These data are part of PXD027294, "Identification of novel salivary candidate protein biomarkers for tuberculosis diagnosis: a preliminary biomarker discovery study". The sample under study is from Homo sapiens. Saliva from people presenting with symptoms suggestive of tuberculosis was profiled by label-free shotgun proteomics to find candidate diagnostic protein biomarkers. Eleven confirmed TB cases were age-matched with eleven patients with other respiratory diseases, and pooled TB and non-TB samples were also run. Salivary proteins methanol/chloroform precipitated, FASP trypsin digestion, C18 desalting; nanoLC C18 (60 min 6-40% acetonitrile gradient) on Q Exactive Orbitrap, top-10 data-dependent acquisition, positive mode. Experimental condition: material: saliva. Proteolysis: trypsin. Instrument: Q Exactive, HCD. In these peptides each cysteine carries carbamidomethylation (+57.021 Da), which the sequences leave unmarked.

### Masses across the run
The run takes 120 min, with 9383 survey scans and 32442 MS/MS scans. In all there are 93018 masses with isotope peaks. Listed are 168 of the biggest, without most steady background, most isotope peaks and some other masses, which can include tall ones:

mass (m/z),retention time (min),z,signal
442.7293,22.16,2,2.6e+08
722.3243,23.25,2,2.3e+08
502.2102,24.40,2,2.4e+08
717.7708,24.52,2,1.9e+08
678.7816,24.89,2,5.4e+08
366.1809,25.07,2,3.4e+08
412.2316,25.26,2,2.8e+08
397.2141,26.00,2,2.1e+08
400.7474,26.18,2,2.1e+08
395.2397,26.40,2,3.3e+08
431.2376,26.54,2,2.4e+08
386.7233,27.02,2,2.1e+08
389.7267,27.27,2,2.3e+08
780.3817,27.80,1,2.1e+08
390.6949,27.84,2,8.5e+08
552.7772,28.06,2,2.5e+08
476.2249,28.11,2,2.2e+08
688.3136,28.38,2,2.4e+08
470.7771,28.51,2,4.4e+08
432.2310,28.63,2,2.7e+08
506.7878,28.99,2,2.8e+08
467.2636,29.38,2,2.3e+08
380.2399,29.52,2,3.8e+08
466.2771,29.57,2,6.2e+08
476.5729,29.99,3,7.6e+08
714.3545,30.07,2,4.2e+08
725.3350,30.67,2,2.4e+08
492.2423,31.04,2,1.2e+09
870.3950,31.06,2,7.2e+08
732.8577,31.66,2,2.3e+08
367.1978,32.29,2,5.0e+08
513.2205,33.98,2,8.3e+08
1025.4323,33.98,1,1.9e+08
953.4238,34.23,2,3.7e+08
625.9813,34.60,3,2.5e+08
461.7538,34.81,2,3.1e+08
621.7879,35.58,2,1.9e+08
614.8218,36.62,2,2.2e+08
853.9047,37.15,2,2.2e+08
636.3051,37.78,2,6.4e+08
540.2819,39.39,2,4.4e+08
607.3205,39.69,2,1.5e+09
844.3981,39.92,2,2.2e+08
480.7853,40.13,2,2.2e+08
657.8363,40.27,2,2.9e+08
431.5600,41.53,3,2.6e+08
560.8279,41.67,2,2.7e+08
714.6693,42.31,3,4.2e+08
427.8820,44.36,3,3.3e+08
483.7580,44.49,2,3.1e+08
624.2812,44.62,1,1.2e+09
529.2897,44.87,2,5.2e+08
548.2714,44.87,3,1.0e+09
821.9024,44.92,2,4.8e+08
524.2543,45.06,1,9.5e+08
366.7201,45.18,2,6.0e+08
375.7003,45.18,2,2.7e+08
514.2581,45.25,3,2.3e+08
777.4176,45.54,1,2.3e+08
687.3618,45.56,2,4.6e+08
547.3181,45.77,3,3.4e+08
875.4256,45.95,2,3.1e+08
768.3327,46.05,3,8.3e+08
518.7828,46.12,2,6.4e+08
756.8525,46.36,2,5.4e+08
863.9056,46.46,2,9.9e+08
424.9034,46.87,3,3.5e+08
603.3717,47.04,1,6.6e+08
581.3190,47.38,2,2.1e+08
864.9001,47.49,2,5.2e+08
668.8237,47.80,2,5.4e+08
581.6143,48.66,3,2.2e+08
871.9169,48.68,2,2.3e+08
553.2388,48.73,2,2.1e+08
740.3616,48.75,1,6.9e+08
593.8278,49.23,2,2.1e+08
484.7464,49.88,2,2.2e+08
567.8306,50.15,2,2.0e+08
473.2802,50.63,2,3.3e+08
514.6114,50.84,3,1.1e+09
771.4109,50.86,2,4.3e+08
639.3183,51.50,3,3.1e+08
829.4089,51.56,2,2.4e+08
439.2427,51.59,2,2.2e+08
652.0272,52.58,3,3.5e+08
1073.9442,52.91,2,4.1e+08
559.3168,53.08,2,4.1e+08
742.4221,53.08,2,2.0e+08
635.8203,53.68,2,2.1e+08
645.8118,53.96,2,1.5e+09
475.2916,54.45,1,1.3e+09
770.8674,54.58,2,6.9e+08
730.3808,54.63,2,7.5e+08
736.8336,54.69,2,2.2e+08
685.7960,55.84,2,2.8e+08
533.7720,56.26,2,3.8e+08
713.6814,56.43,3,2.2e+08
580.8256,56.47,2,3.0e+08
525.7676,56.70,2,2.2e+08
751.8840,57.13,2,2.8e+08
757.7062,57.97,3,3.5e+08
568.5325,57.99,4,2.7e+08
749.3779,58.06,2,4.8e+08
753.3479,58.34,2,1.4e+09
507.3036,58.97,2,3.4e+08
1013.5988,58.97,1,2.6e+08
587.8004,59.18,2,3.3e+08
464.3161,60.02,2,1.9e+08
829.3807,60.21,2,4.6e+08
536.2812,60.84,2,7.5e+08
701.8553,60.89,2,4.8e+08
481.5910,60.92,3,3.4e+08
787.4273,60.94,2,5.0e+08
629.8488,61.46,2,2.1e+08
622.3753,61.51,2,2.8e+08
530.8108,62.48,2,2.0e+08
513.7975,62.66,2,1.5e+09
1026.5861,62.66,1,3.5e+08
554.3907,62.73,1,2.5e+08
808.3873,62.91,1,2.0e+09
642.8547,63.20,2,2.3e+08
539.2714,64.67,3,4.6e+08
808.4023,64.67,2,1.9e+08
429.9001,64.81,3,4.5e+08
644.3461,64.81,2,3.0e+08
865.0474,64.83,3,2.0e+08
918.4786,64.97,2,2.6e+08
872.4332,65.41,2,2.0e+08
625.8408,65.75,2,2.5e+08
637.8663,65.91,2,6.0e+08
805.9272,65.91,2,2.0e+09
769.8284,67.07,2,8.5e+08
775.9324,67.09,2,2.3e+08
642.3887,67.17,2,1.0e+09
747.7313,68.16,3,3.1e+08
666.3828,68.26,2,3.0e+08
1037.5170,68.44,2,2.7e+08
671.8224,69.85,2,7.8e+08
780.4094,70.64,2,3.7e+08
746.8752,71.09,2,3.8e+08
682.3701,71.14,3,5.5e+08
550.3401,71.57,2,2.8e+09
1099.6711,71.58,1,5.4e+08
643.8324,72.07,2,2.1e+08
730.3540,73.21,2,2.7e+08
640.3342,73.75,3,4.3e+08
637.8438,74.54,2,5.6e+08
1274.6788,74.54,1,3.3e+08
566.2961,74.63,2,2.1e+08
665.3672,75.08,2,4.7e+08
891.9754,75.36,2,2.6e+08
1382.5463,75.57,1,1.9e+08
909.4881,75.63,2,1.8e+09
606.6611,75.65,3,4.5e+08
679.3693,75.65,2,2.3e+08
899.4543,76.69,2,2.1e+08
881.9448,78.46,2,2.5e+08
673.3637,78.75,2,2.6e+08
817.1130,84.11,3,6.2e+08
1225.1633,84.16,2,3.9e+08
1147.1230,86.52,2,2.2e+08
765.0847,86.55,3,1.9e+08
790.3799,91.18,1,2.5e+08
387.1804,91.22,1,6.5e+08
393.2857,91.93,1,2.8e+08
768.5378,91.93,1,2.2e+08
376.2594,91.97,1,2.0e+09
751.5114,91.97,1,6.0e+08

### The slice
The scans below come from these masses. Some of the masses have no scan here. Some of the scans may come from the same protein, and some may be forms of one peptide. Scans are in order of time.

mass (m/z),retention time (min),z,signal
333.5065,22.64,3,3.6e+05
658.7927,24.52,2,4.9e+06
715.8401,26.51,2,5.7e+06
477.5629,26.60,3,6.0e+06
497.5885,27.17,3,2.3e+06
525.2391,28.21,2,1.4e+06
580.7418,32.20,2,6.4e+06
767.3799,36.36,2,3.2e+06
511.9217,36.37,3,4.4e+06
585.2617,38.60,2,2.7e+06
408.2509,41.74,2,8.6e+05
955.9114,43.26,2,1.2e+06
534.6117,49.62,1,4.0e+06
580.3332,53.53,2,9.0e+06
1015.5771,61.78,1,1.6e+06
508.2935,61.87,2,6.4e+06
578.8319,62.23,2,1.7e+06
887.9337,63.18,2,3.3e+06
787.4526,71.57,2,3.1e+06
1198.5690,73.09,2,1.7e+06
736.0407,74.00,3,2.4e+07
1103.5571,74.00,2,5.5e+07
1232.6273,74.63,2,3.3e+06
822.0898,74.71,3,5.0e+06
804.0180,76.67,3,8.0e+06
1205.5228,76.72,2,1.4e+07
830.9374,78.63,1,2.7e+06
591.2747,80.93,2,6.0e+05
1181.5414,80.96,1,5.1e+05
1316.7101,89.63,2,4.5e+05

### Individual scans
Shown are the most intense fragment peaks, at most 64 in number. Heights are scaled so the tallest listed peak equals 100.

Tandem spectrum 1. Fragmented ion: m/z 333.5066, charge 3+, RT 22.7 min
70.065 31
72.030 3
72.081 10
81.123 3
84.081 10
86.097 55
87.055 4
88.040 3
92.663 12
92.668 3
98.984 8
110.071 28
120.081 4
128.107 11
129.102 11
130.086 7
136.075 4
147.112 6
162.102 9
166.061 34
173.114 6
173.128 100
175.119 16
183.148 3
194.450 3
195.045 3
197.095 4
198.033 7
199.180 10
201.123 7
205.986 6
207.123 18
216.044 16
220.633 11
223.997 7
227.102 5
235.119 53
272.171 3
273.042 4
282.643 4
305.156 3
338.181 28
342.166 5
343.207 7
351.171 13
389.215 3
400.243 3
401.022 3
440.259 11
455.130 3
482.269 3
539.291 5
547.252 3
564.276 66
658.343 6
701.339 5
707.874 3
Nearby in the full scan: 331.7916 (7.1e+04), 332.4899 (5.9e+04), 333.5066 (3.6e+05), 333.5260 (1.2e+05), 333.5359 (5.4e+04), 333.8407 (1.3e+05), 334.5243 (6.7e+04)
Ions assigned:
mz,ion
175.119,y1 +R
338.181,y2 +Y
564.276,y4 +PE
282.643,y4++
701.339,y5 +H
351.171,y5++
201.123,b2 +SI
547.252,y4-NH3
342.166,y5-H2O++
173.128,a2
207.123,internal-PH-CO
227.102,internal-PE
235.119,internal-PH
70.065,imm(P)
86.097,imm(L/I)
110.071,imm(H)
136.075,imm(Y)
Best candidate: SIPHPEYR
ID confidence: high, 98%

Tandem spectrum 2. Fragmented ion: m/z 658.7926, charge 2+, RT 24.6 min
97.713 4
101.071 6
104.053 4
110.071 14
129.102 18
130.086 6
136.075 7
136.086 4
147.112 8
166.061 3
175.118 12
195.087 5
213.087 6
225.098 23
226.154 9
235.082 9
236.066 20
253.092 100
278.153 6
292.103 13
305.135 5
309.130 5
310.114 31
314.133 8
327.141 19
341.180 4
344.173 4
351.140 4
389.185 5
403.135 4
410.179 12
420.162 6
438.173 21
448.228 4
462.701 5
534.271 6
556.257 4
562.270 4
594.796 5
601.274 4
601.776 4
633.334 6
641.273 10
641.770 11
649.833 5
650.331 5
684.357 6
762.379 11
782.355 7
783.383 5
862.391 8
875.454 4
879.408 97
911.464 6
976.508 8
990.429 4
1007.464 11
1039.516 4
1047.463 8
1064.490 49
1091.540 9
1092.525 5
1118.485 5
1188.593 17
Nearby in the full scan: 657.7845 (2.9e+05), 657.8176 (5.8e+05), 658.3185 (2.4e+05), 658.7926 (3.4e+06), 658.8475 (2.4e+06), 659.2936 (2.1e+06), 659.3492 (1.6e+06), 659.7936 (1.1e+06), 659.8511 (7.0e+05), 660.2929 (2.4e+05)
Ions assigned:
mz,ion
175.118,y1 +R
448.228,y3 +SW
562.270,y4 +N
782.355,y6 +GY
879.408,y7 +P
1007.464,y8 +Q
1064.490,y9 +G
601.274,y10++ +H
253.092,b2 +DH
310.114,b3 +G
438.173,b4 +Q
344.173,y2-NH3
862.391,y7-NH3
990.429,y8-NH3
1047.463,y9-NH3
235.082,b2-H2O
292.103,b3-H2O
420.162,b4-H2O
225.098,a2
410.179,a4
195.087,internal-HG
101.071,imm(Q)
110.071,imm(H)
136.075,imm(Y)
601.776,y10++ M+1
Best candidate: DHGQPGYNSWR
ID confidence: high, 99%
Probable co-eluting peptide: KPDTIEVQQMK/2 at m/z 658.85, with y1 147.112, b2 226.154, y2 278.153, b3 341.180, y4 534.271, y5 633.334, b6 684.357, y6 762.379, y8 976.508, y9 1091.540, y10 1188.593

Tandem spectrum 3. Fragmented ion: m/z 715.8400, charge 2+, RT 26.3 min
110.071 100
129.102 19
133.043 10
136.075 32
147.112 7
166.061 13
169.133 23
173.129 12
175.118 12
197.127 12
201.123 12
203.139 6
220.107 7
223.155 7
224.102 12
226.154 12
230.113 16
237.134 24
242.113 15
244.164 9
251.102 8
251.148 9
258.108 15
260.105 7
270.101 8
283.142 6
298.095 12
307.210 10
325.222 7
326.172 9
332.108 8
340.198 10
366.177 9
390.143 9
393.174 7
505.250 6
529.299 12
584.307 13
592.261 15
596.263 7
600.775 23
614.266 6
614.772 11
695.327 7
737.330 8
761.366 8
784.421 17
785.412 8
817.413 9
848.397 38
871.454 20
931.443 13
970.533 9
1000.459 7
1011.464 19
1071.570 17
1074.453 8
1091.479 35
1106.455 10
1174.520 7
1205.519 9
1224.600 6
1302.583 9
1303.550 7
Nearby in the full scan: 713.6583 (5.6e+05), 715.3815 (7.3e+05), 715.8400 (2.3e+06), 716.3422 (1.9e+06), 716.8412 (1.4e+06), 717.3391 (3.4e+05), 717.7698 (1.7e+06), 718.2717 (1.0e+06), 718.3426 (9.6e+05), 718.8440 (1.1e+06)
Ions assigned:
mz,ion
203.139,y2 +LA
340.198,y3 +H
614.266,y5 +NC
1106.455,y9
1205.519,y10 +V
1302.583,y11 +P
226.154,b2 +KP
325.222,b3 +V
817.413,b7
931.443,b8 +N
1091.479,b9 +C
614.772,b10++ +H
307.210,b3-H2O
1074.453,b9-NH3
326.172,internal-PVE
110.071,imm(H)
133.043,imm(C(cam))
136.075,imm(Y)
Best candidate: KPVEEYANCHLA
ID confidence: high, 99%

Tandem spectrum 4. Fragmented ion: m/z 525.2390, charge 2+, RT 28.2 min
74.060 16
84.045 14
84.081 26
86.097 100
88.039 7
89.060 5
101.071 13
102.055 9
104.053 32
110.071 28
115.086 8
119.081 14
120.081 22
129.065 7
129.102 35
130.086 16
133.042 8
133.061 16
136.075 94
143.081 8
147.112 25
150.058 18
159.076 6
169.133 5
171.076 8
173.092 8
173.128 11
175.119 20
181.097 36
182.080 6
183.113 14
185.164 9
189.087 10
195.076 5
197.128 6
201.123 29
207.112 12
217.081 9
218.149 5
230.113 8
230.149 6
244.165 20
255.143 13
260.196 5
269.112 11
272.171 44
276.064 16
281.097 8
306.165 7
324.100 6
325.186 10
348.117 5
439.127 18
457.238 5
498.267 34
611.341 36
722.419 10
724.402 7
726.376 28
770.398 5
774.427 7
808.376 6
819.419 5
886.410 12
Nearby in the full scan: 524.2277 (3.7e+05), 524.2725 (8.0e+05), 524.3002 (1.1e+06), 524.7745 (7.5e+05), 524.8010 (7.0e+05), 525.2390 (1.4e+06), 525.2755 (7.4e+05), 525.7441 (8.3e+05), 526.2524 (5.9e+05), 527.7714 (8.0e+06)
Ions assigned:
mz,ion
175.119,y1 +R
272.171,y2 +P
498.267,y4 +PE
726.376,y6 +DL
886.410,y7 +C
324.100,b2 +YC
439.127,b3 +D
255.143,y2-NH3
84.045,imm(E-H2O)
86.097,imm(L/I)
88.039,imm(D)
102.055,imm(E)
133.042,imm(C(cam))
136.075,imm(Y)
Best candidate: YCDLPEPR
ID confidence: high, 99%

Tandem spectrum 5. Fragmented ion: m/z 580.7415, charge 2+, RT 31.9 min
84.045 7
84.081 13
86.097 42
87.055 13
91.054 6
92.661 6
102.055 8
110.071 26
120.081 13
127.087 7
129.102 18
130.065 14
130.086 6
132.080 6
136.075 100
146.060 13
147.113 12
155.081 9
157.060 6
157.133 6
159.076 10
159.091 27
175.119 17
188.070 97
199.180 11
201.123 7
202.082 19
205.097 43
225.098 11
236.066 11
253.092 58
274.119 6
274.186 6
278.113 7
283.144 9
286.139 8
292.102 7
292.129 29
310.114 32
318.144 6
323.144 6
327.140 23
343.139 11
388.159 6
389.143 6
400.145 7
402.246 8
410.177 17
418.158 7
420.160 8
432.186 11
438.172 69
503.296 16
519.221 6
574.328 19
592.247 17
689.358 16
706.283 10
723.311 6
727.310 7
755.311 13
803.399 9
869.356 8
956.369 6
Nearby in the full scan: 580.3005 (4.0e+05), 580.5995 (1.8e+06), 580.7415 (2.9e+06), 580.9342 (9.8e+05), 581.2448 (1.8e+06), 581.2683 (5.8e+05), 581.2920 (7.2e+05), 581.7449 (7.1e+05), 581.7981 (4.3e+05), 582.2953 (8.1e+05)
Compared with scan 2, this peptide measures about 156.10 Da lighter. The peaks in common include that scan's b2, b3 and b4. Moved by the same mass: that scan's y3 to 292.129 (y2 here), y7 to 723.311 (y6 here).
Ions assigned:
mz,ion
205.097,y1 +W
292.129,y2 +S
723.311,y6
253.092,b2 +DH
310.114,b3 +G
438.172,b4 +Q
592.247,b6 +PG
755.311,b7 +Y
869.356,b8 +N
274.119,y2-H2O
388.159,y3-H2O
389.143,y3-NH3
706.283,y6-NH3
292.102,b3-H2O
420.160,b4-H2O
225.098,a2
410.177,a4
727.310,a7
127.087,internal-PG-CO
155.081,internal-PG
202.082,internal-NS
278.113,internal-YN
318.144,internal-PGY
323.144,internal-HGQ
432.186,internal-PGYN
519.221,internal-PGYNS
84.045,imm(Q-NH3)
87.055,imm(N)
110.071,imm(H)
136.075,imm(Y)
159.091,imm(W)
Best candidate: DHGQPGYNSW
ID confidence: high, 99%

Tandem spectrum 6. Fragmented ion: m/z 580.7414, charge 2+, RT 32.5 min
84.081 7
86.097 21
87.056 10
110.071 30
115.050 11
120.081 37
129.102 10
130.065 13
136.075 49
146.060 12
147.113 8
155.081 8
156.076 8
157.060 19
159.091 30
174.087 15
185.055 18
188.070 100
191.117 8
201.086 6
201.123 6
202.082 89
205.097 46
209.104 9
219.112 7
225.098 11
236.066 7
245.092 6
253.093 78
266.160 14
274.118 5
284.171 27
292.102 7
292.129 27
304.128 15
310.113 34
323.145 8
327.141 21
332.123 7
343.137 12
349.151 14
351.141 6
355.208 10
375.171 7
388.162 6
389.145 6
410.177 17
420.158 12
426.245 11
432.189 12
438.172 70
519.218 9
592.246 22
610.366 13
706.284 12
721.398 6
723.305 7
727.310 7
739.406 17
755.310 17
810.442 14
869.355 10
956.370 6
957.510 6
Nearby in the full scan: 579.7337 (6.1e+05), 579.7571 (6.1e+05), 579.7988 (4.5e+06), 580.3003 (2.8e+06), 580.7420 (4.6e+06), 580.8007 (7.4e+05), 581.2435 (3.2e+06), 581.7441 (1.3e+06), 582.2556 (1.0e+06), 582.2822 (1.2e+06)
The same precursor as scan 5. The peaks in common include scan 5's b3, b4, b6, b7, b8, y1, y2 and y6.
Ions assigned:
mz,ion
205.097,y1 +W
292.129,y2 +S
723.305,y6
253.093,b2 +DH
310.113,b3 +G
438.172,b4 +Q
592.246,b6 +PG
755.310,b7 +Y
869.355,b8 +N
274.118,y2-H2O
388.162,y3-H2O
389.145,y3-NH3
706.284,y6-NH3
292.102,b3-H2O
420.158,b4-H2O
225.098,a2
410.177,a4
727.310,a7
155.081,internal-PG
174.087,internal-NS-CO
202.082,internal-NS
323.145,internal-HGQ
432.189,internal-PGYN
519.218,internal-PGYNS
87.056,imm(N)
110.071,imm(H)
136.075,imm(Y)
159.091,imm(W)
Best candidate: DHGQPGYNSW
ID confidence: high, 99%

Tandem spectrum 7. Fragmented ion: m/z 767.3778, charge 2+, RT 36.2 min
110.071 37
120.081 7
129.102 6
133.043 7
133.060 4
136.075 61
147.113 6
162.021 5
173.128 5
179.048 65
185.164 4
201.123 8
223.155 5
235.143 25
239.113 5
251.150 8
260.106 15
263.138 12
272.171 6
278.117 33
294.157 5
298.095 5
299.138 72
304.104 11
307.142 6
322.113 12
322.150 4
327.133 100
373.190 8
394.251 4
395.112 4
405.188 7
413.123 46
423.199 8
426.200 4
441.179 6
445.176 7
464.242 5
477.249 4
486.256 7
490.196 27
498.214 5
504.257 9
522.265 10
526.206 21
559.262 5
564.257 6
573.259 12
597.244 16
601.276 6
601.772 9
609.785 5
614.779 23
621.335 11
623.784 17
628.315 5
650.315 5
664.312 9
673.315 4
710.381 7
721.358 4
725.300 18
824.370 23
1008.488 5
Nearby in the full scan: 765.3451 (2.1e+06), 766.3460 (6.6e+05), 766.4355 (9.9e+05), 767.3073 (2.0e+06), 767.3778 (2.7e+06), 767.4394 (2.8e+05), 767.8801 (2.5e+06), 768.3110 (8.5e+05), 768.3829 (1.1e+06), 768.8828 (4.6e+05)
Ions assigned:
mz,ion
710.381,y7
413.123,b3 +DCH
526.206,b4 +L
597.244,b5 +A
725.300,b6 +Q
824.370,b7 +V
573.259,b10++ +PSH
623.784,b11++ +T
673.315,b12++ +V
621.335,y12-NH3++
395.112,b3-H2O
564.257,b10-H2O++
614.779,b11-H2O++
664.312,b12-H2O++
498.214,a4
322.150,internal-PSH
423.199,internal-PSHT
522.265,internal-PSHTV
110.071,imm(H)
133.043,imm(C(cam))
Best candidate: DCHLAQVPSHTVVA
ID confidence: high, 99%

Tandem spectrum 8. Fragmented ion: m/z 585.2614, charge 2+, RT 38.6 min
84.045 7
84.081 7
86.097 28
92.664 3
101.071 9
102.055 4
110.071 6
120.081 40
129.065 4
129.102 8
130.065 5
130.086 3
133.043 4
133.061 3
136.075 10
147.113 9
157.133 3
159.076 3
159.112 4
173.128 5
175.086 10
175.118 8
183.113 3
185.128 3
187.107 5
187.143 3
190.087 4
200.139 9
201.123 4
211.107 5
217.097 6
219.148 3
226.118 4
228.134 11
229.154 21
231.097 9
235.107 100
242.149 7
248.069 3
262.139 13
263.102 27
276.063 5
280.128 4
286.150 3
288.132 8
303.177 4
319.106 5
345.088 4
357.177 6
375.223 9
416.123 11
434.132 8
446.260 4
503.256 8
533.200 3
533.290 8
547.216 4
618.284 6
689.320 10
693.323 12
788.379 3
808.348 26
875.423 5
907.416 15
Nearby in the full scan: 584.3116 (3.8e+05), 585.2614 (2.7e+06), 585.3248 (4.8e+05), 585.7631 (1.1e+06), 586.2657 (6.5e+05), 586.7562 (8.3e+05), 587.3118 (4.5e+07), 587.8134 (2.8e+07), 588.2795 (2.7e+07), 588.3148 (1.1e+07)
Ions assigned:
mz,ion
147.113,y1 +K
262.139,y2 +D
375.223,y3 +I
446.260,y4 +A
533.290,y5 +S
693.323,y6 +C
808.348,y7 +D
907.416,y8 +V
263.102,b2 +DF
129.102,y1-H2O
130.086,y1-NH3
235.107,a2
157.133,internal-AI-CO
159.076,internal-SA
185.128,internal-AI
248.069,internal-CS
276.063,internal-DC
319.106,internal-CSA
434.132,internal-DCSA
84.081,imm(K-NH3)
86.097,imm(L/I)
120.081,imm(F)
133.043,imm(C(cam))
Best candidate: DFVDCSAIDK
ID confidence: high, 99%

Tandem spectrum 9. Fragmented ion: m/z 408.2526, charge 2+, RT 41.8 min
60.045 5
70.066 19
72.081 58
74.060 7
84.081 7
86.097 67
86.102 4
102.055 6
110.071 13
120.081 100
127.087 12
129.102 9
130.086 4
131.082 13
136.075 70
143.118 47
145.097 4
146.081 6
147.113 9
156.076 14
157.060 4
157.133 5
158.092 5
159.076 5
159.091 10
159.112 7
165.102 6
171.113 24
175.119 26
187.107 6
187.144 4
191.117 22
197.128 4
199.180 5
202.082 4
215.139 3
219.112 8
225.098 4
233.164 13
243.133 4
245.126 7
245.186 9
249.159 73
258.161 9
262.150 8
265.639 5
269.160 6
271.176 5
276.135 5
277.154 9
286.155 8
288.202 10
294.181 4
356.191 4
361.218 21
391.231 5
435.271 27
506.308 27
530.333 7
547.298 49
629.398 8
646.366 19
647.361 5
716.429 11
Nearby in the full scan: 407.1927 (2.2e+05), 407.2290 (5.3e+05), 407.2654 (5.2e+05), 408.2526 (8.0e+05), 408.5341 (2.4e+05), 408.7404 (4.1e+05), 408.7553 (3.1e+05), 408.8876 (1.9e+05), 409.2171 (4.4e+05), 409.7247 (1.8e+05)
Ions assigned:
mz,ion
175.119,y1 +R
288.202,y2 +L
530.333,y4 +LE
629.398,y5 +V
716.429,y6 +S
187.107,b2 +VS
158.092,y1-NH3
271.176,y2-NH3
159.112,a2
60.045,imm(S)
72.081,imm(V)
86.097,imm(L/I)
102.055,imm(E)
Best candidate: VSVLELR
ID confidence: medium, 75%
Next best: VSDILLR (very low, 20%)

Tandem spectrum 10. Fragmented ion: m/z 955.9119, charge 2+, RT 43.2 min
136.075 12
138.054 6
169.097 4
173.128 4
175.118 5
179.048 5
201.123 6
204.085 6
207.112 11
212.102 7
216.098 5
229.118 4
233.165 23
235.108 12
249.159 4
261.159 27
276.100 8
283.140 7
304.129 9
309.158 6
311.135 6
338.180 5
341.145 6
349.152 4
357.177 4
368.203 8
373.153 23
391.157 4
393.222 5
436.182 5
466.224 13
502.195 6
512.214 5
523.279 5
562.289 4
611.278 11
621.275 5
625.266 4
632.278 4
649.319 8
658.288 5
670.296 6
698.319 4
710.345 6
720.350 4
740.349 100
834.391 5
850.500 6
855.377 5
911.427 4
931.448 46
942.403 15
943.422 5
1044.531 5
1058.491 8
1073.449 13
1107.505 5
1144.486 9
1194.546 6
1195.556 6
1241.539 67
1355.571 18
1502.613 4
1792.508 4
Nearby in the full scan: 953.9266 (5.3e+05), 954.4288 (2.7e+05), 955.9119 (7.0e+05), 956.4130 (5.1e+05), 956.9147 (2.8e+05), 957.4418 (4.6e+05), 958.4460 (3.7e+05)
Ions assigned:
mz,ion
179.048,y1 +C
276.100,y2 +P
373.153,y3 +P
740.349,y6 +PNR
855.377,y7 +D
942.403,y8 +S
1073.449,y9 +M
1144.486,y10 +A
1241.539,y11 +P
621.275,y11++
1355.571,y12 +N
235.108,b2 +AY
304.129,b3-H2O
391.157,b4-H2O
207.112,a2
169.097,internal-PA
212.102,internal-NP
283.140,internal-NPA
349.152,internal-SFN
368.203,internal-PNR
436.182,internal-SSFN
502.195,internal-PAMSD
136.075,imm(Y)
Best candidate: AYSSFNPAMSDPNRPPC
ID confidence: high, 99%

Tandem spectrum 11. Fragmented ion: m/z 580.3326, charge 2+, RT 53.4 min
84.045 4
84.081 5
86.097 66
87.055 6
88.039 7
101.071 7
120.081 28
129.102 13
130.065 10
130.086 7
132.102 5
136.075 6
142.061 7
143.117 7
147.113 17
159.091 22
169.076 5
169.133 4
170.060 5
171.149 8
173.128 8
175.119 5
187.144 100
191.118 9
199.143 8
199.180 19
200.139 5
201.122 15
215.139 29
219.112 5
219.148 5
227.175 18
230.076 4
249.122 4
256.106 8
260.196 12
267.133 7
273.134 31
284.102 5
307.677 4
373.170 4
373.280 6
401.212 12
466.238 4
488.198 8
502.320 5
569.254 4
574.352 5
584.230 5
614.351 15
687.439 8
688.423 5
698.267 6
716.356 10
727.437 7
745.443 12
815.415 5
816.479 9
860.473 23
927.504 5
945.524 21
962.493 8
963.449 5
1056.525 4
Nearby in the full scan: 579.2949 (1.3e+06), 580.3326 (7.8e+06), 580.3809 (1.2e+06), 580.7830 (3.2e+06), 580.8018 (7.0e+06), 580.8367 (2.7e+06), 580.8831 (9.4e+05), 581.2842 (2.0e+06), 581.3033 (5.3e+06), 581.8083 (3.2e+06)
Ions assigned:
mz,ion
147.113,y1 +K
260.196,y2 +L
574.352,y5 +NTV
687.439,y6 +L
816.479,y7 +E
945.524,y8 +E
215.139,b2 +TL
129.102,y1-H2O
130.086,y1-NH3
927.504,y8-H2O
187.144,a2
84.045,imm(E-H2O)
84.081,imm(K-NH3)
86.097,imm(L/I)
87.055,imm(N)
Best candidate: TLEELNTVLK
ID confidence: high, 99%

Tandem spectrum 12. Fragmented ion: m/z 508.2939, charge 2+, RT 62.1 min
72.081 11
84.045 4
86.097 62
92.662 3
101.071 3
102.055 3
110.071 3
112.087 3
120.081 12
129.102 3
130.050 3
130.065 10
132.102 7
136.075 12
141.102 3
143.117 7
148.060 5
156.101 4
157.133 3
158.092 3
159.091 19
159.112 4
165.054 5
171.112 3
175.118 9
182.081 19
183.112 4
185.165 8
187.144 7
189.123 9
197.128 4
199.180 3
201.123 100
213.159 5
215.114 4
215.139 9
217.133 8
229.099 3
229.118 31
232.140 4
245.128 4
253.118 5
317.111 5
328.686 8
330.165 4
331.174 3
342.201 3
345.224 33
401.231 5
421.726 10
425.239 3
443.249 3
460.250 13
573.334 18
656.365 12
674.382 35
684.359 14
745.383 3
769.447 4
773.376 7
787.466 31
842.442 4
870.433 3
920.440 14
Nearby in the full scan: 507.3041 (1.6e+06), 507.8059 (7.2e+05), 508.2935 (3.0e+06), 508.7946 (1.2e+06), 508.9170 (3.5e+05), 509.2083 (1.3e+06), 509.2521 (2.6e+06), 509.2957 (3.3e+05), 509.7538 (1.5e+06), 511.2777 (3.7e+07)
Ions assigned:
mz,ion
175.118,y1 +R
232.140,y2 +G
345.224,y3 +I
460.250,y4 +D
573.334,y5 +I
674.382,y6 +T
787.466,y7 +L
229.118,b2 +DI
342.201,b3 +L
443.249,b4 +T
158.092,y1-NH3
215.114,y2-NH3
656.365,y6-H2O
328.686,y6-H2O++
425.239,b4-H2O
201.123,a2
143.117,internal-IG-CO
171.112,internal-IG
187.144,internal-LT-CO
197.128,internal-LT-H2O
215.139,internal-LT
330.165,internal-TID
86.097,imm(L/I)
112.087,imm(R-NH3)
Best candidate: DILTIDIGR
ID confidence: high, 99%

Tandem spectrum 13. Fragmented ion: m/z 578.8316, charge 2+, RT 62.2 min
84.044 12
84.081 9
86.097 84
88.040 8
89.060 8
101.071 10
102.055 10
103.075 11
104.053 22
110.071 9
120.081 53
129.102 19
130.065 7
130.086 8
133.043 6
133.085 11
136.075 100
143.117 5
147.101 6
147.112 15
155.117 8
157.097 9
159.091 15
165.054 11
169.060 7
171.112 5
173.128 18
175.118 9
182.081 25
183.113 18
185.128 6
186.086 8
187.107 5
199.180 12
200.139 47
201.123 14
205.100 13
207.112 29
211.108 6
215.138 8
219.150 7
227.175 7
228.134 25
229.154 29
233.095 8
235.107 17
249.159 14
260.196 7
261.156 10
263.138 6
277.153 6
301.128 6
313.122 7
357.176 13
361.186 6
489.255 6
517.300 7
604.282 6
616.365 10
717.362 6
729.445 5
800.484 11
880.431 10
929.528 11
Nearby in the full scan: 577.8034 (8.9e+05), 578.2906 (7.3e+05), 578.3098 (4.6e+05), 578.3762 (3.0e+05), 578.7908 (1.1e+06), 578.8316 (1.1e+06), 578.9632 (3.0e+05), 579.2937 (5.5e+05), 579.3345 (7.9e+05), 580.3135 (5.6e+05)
Ions assigned:
mz,ion
147.112,y1 +K
260.196,y2 +I
517.300,y4 +QE
616.365,y5 +V
729.445,y6 +I
800.484,y7 +A
929.528,y8 +E
228.134,b2 +NL
357.176,b3 +E
129.102,y1-H2O
130.086,y1-NH3
211.108,b2-NH3
880.431,b8-NH3
200.139,a2
84.044,imm(E-H2O)
84.081,imm(K-NH3)
86.097,imm(L/I)
101.071,imm(Q)
102.055,imm(E)
Best candidate: NLEAIVQEIK
ID confidence: high, 99%

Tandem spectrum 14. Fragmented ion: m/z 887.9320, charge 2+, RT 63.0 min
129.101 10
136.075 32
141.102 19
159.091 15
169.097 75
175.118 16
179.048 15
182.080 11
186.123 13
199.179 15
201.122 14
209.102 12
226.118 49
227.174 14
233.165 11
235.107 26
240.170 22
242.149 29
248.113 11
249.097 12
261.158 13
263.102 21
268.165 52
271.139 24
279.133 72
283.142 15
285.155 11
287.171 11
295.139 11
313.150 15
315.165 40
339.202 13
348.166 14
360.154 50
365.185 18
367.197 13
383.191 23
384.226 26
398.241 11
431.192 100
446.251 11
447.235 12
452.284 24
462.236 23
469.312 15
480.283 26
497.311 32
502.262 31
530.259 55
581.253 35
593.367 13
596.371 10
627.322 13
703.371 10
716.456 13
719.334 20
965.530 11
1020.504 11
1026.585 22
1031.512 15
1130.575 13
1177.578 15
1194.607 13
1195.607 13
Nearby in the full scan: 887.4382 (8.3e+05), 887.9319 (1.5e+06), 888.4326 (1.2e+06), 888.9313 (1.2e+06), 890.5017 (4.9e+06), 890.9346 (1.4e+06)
Ions assigned:
mz,ion
182.080,y1 +Y
581.253,y5
627.322,b5
1194.607,b10
248.113,b2-H2O
249.097,b2-NH3
348.166,b3-NH3
446.251,b4-H2O
447.235,b4-NH3
1177.578,b10-NH3
136.075,imm(Y)
159.091,imm(W)
1195.607,b10 M+1
Best candidate: QHVVYGPWNLPQSSY
ID confidence: low, 60%

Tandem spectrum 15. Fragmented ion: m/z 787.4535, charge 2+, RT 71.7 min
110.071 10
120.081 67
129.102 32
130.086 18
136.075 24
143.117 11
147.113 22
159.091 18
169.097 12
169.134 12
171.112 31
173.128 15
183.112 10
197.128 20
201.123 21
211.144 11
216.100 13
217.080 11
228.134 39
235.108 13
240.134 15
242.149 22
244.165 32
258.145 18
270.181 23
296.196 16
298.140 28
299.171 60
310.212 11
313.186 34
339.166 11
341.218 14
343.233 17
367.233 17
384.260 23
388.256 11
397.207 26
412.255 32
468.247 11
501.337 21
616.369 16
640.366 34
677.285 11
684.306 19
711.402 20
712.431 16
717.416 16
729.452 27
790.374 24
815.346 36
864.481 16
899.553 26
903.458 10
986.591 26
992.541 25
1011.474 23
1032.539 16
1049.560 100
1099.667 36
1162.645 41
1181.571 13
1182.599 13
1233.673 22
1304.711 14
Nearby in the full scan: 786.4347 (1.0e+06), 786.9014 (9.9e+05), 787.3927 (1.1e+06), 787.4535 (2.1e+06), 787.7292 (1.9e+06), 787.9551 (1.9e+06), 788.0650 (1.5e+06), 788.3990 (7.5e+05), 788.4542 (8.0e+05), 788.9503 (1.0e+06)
Ions assigned:
mz,ion
147.113,y1 +K
501.337,y4 +QIL
717.416,y6 +SE
864.481,y7 +F
992.541,y9 +GA
1049.560,y10 +G
1162.645,y11 +I
1233.673,y12 +A
1304.711,y13 +A
171.112,b2 +IG
270.181,b3 +V
341.218,b4 +A
412.255,b5 +A
129.102,y1-H2O
130.086,y1-NH3
1032.539,y10-NH3
143.117,a2
384.260,a5
228.134,internal-GVA
242.149,internal-VAA
299.171,internal-GVAA
313.186,internal-AAIG
120.081,imm(F)
Best candidate: IGVAAIGGAFSEQILK
ID confidence: high, 98%

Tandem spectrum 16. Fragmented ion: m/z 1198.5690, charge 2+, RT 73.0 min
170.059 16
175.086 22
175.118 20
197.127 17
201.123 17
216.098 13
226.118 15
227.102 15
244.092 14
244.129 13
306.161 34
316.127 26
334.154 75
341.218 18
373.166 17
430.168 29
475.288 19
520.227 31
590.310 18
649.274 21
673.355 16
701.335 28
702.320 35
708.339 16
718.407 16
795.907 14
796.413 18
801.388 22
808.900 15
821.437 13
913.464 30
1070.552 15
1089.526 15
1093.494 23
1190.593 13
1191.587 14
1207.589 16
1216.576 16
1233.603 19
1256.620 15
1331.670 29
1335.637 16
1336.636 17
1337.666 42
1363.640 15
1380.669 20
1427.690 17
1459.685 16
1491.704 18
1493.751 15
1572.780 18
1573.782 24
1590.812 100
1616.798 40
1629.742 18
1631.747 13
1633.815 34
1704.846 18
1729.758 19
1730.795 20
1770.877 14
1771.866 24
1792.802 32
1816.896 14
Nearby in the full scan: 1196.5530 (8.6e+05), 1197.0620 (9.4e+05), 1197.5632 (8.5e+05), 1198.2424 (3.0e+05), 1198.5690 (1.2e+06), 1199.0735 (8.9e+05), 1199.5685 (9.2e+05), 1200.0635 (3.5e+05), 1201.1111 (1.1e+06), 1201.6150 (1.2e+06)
Ions assigned: none
Best candidate: unassigned

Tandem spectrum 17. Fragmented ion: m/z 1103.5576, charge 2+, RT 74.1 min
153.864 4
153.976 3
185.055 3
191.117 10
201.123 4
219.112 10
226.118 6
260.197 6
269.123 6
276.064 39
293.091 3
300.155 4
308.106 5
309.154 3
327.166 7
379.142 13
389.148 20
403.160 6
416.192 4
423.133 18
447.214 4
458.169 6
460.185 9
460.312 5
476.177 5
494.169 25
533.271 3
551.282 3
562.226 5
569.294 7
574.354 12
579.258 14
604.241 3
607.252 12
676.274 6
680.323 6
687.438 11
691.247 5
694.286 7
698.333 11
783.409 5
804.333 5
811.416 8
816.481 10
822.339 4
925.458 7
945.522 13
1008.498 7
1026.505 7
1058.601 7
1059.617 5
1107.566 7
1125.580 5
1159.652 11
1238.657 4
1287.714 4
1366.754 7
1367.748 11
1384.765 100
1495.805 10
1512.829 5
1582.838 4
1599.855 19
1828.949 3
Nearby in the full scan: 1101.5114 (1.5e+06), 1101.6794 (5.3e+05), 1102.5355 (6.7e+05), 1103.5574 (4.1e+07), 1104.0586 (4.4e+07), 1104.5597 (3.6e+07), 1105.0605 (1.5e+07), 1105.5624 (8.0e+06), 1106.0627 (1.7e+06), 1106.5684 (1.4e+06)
Against scan 11, the neutral mass is about 1046.45 Da heavier. Recurring here: scan 11's y2, y5, y6, y7 and y8.
Ions assigned:
mz,ion
260.197,y2 +LK
460.312,y4 +TV
574.354,y5 +N
687.438,y6 +L
816.481,y7 +E
945.522,y8 +E
1058.601,y9 +L
1159.652,y10 +T
1287.714,y11 +Q
1384.765,y12 +P
1512.829,y13 +Q
1599.855,y14 +S
219.112,b2 +AF
379.142,b3 +C
494.169,b4 +D
607.252,b5 +L
694.286,b6 +S
822.339,b7 +Q
1366.754,y12-H2O
1367.748,y12-NH3
1495.805,y13-NH3
1582.838,y14-NH3
676.274,b6-H2O
804.333,b7-H2O
191.117,a2
579.258,a5
201.123,internal-LS
226.118,internal-QP
276.064,internal-CD
308.106,internal-FC
309.154,internal-PQT-H2O
327.166,internal-PQT
389.148,internal-CDL
423.133,internal-FCD
476.177,internal-CDLS
569.294,internal-PQTLE
698.333,internal-PQTLEE
Best candidate: AFCDLSQPQTLEELNTVLK
ID confidence: high, 99%

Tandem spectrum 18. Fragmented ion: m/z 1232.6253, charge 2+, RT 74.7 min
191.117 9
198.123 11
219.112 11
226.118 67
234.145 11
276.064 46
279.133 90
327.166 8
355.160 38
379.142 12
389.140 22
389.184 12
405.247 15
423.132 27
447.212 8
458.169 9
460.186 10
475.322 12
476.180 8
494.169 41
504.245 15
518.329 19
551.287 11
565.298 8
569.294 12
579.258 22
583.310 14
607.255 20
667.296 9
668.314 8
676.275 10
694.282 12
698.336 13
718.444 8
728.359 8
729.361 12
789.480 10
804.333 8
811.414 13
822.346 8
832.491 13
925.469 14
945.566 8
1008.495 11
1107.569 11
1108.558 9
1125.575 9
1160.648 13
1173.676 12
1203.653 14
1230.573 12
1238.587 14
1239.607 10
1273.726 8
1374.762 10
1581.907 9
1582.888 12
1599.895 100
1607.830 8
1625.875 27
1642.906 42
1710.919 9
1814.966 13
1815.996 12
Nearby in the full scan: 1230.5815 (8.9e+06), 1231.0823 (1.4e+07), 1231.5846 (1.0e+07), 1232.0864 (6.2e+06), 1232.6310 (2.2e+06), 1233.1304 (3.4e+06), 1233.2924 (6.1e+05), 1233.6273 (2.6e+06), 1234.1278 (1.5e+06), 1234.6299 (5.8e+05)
Relative to scan 17, the neutral mass is about 258.14 Da heavier. The peaks in common include scan 17's b2, b3, b4, b5, b6 and b7. Moved by the same mass: that scan's y2 to 518.329 (y4 here), y4 to 718.444 (y6 here), y5 to 832.491 (y7 here), y6 to 945.566 (y8 here), y8 to 1203.653 (y10 here).
Ions assigned:
mz,ion
234.145,y2 +SK
405.247,y3 +K(+43.01)
518.329,y4 +L
718.444,y6 +TV
832.491,y7 +N
945.566,y8 +L
1203.653,y10 +EE
1642.906,y14
219.112,b2 +AF
379.142,b3 +C
494.169,b4 +D
607.255,b5 +L
694.282,b6 +S
822.346,b7 +Q
1625.875,y14-NH3
676.275,b6-H2O
804.333,b7-H2O
191.117,a2
579.258,a5
327.166,internal-PQT
423.132,internal-FCD
476.180,internal-CDLS
569.294,internal-PQTLE
698.336,internal-PQTLEE
Best candidate: AFCDLSQPQTLEELNTVLK(+43.01)SK
ID confidence: fairly high, 90%

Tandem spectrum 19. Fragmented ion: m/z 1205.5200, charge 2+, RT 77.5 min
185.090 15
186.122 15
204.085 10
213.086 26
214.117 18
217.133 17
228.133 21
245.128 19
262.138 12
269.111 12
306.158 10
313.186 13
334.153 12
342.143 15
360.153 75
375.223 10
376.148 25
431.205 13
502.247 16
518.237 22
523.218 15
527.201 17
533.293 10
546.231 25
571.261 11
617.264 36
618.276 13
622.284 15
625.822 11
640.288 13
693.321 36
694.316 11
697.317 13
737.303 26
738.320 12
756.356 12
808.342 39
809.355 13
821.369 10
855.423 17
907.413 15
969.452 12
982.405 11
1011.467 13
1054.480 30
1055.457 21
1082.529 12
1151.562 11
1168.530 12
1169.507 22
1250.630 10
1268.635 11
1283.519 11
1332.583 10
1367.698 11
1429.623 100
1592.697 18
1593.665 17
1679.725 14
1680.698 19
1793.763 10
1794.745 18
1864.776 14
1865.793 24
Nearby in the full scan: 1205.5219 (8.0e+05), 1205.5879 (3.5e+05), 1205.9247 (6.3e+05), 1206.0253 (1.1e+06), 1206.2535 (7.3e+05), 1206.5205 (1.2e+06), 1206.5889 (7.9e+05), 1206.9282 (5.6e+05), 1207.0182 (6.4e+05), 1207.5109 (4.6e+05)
Compared with scan 8, this peptide measures about 1240.52 Da heavier. Shared peaks include scan 8's y2, y3, y5, y6, y7 and y8.
Ions assigned:
mz,ion
262.138,y2 +DK
375.223,y3 +I
533.293,y5 +SA
693.321,y6 +C
808.342,y7 +D
907.413,y8 +V
1054.480,y9 +F
1169.507,y10 +D
1332.583,y11 +Y
1429.623,y12 +P
1592.697,y13 +Y
1679.725,y14 +S
1793.763,y15 +N
1864.776,y16 +A
213.086,b2 +DP
360.153,b3 +F
546.231,b4 +W
617.264,b5 +A
342.143,b3-H2O
185.090,a2
518.237,a4
217.133,internal-PF-CO
245.128,internal-PF
306.158,internal-FW-CO
334.153,internal-FW
376.148,internal-PYD
431.205,internal-PFW
523.218,internal-PYDF
622.284,internal-PYDFV
1865.793,y16 M+1
Best candidate: DPFWANSYPYDFVDCSAIDK
ID confidence: high, 99%

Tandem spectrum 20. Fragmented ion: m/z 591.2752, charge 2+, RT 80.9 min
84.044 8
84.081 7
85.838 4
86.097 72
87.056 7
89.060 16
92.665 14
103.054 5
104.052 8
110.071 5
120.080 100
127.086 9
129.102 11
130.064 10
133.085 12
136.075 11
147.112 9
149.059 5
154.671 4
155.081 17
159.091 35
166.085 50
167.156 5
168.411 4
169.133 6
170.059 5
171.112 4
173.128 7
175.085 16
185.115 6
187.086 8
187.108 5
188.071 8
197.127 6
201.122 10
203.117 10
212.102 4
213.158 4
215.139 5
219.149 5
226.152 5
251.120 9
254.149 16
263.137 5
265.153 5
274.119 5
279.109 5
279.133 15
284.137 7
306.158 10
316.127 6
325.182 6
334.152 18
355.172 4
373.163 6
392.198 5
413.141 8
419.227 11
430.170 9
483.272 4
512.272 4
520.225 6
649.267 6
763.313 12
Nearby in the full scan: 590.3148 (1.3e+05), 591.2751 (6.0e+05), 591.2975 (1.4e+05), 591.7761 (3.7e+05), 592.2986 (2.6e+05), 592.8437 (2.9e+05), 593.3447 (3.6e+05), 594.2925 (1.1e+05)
Ions assigned:
mz,ion
166.085,y1 +F
265.153,y2 +V
419.227,y4 +PG
334.152,b2 +FW
520.225,b3 +W
649.267,b4 +E
763.313,b5 +N
306.158,a2
254.149,internal-PGV
430.170,internal-WEN
84.044,imm(E-H2O)
87.056,imm(N)
120.080,imm(F)
159.091,imm(W)
Best candidate: FWWENPGVF
ID confidence: high, 99%

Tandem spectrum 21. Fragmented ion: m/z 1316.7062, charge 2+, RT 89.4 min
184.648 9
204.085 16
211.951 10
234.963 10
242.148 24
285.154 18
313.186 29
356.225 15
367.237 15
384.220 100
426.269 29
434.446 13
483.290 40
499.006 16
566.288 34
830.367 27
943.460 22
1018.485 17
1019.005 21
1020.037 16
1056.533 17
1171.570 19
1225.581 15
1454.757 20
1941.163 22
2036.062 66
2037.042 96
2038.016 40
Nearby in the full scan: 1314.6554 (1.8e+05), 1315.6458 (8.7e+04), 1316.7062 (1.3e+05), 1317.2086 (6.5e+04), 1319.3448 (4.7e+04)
Ions assigned:
mz,ion
943.460,y8
1056.533,y9 +L
356.225,b3 +INK
2036.062,b18
Best candidate: INKLMNESLM(+15.99)LVTALNPHIGYDK selected as M+2
ID confidence: very low, 35%
Next best: INKLM(+15.99)NESLMLVTALNPHIGYDK selected as M+2 (very low, 20%)

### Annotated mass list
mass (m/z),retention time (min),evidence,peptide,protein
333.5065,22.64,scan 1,SIPHPEYR,KLK13
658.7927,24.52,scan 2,DHGQPGYNSWR,LPO
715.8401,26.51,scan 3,KPVEEYANCHLA,TF
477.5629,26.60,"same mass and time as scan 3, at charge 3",KPVEEYANCHLA,TF
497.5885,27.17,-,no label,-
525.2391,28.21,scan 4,YCDLPEPR,TF
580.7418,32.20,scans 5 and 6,DHGQPGYNSW,LPO
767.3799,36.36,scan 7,DCHLAQVPSHTVVA,TF
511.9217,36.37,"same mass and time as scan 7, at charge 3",DCHLAQVPSHTVVA,TF
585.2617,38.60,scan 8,DFVDCSAIDK,LPO
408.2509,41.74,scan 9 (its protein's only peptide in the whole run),VSVLELR (uncertain),"TMEM132A, if the peptide is right (rests on one peptide)"
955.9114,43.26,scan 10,AYSSFNPAMSDPNRPPC,CPE
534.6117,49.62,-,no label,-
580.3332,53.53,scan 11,TLEELNTVLK,LPO
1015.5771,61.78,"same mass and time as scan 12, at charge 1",DILTIDIGR,ECM1
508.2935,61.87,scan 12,DILTIDIGR,ECM1
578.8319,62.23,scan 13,NLEAIVQEIK,ME1
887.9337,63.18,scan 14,QHVVYGPWNLPQSSY (uncertain),"ECM1, if the peptide is right"
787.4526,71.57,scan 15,IGVAAIGGAFSEQILK,ME1
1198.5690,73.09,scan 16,no label,-
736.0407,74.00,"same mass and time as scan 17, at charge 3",AFCDLSQPQTLEELNTVLK,LPO
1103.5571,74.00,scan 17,AFCDLSQPQTLEELNTVLK,LPO
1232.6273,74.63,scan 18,AFCDLSQPQTLEELNTVLK(+43.01)SK,LPO
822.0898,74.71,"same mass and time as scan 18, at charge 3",AFCDLSQPQTLEELNTVLK(+43.01)SK,LPO
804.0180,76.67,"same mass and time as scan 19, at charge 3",DPFWANSYPYDFVDCSAIDK,LPO
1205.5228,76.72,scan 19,DPFWANSYPYDFVDCSAIDK,LPO
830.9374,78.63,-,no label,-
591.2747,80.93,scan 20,FWWENPGVF,LPO
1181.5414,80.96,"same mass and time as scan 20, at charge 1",FWWENPGVF,LPO
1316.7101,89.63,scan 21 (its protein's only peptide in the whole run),INKLMNESLM(+15.99)LVTALNPHIGYDK selected as M+2 (only a guess),"FH, if the peptide is right (rests on one peptide)"

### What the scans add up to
- Scans 2, 5, 6, 8, 11, 17, 18, 19 and 20: 8 peptides of Lactoperoxidase (LPO, P22079). These scans cover residues 560-591, 645-653 and 682-701 of its 712 residues.
- Scans 3, 4 and 7: 3 peptides of Serotransferrin (TF, P02787). These scans cover residues 155-162, 259-272 and 588-599 of its 698 residues.
- Scans 13 and 15: 2 peptides of NADP-dependent malic enzyme (ME1, P48163). These scans cover residues 363-372 and 377-392 of its 572 residues.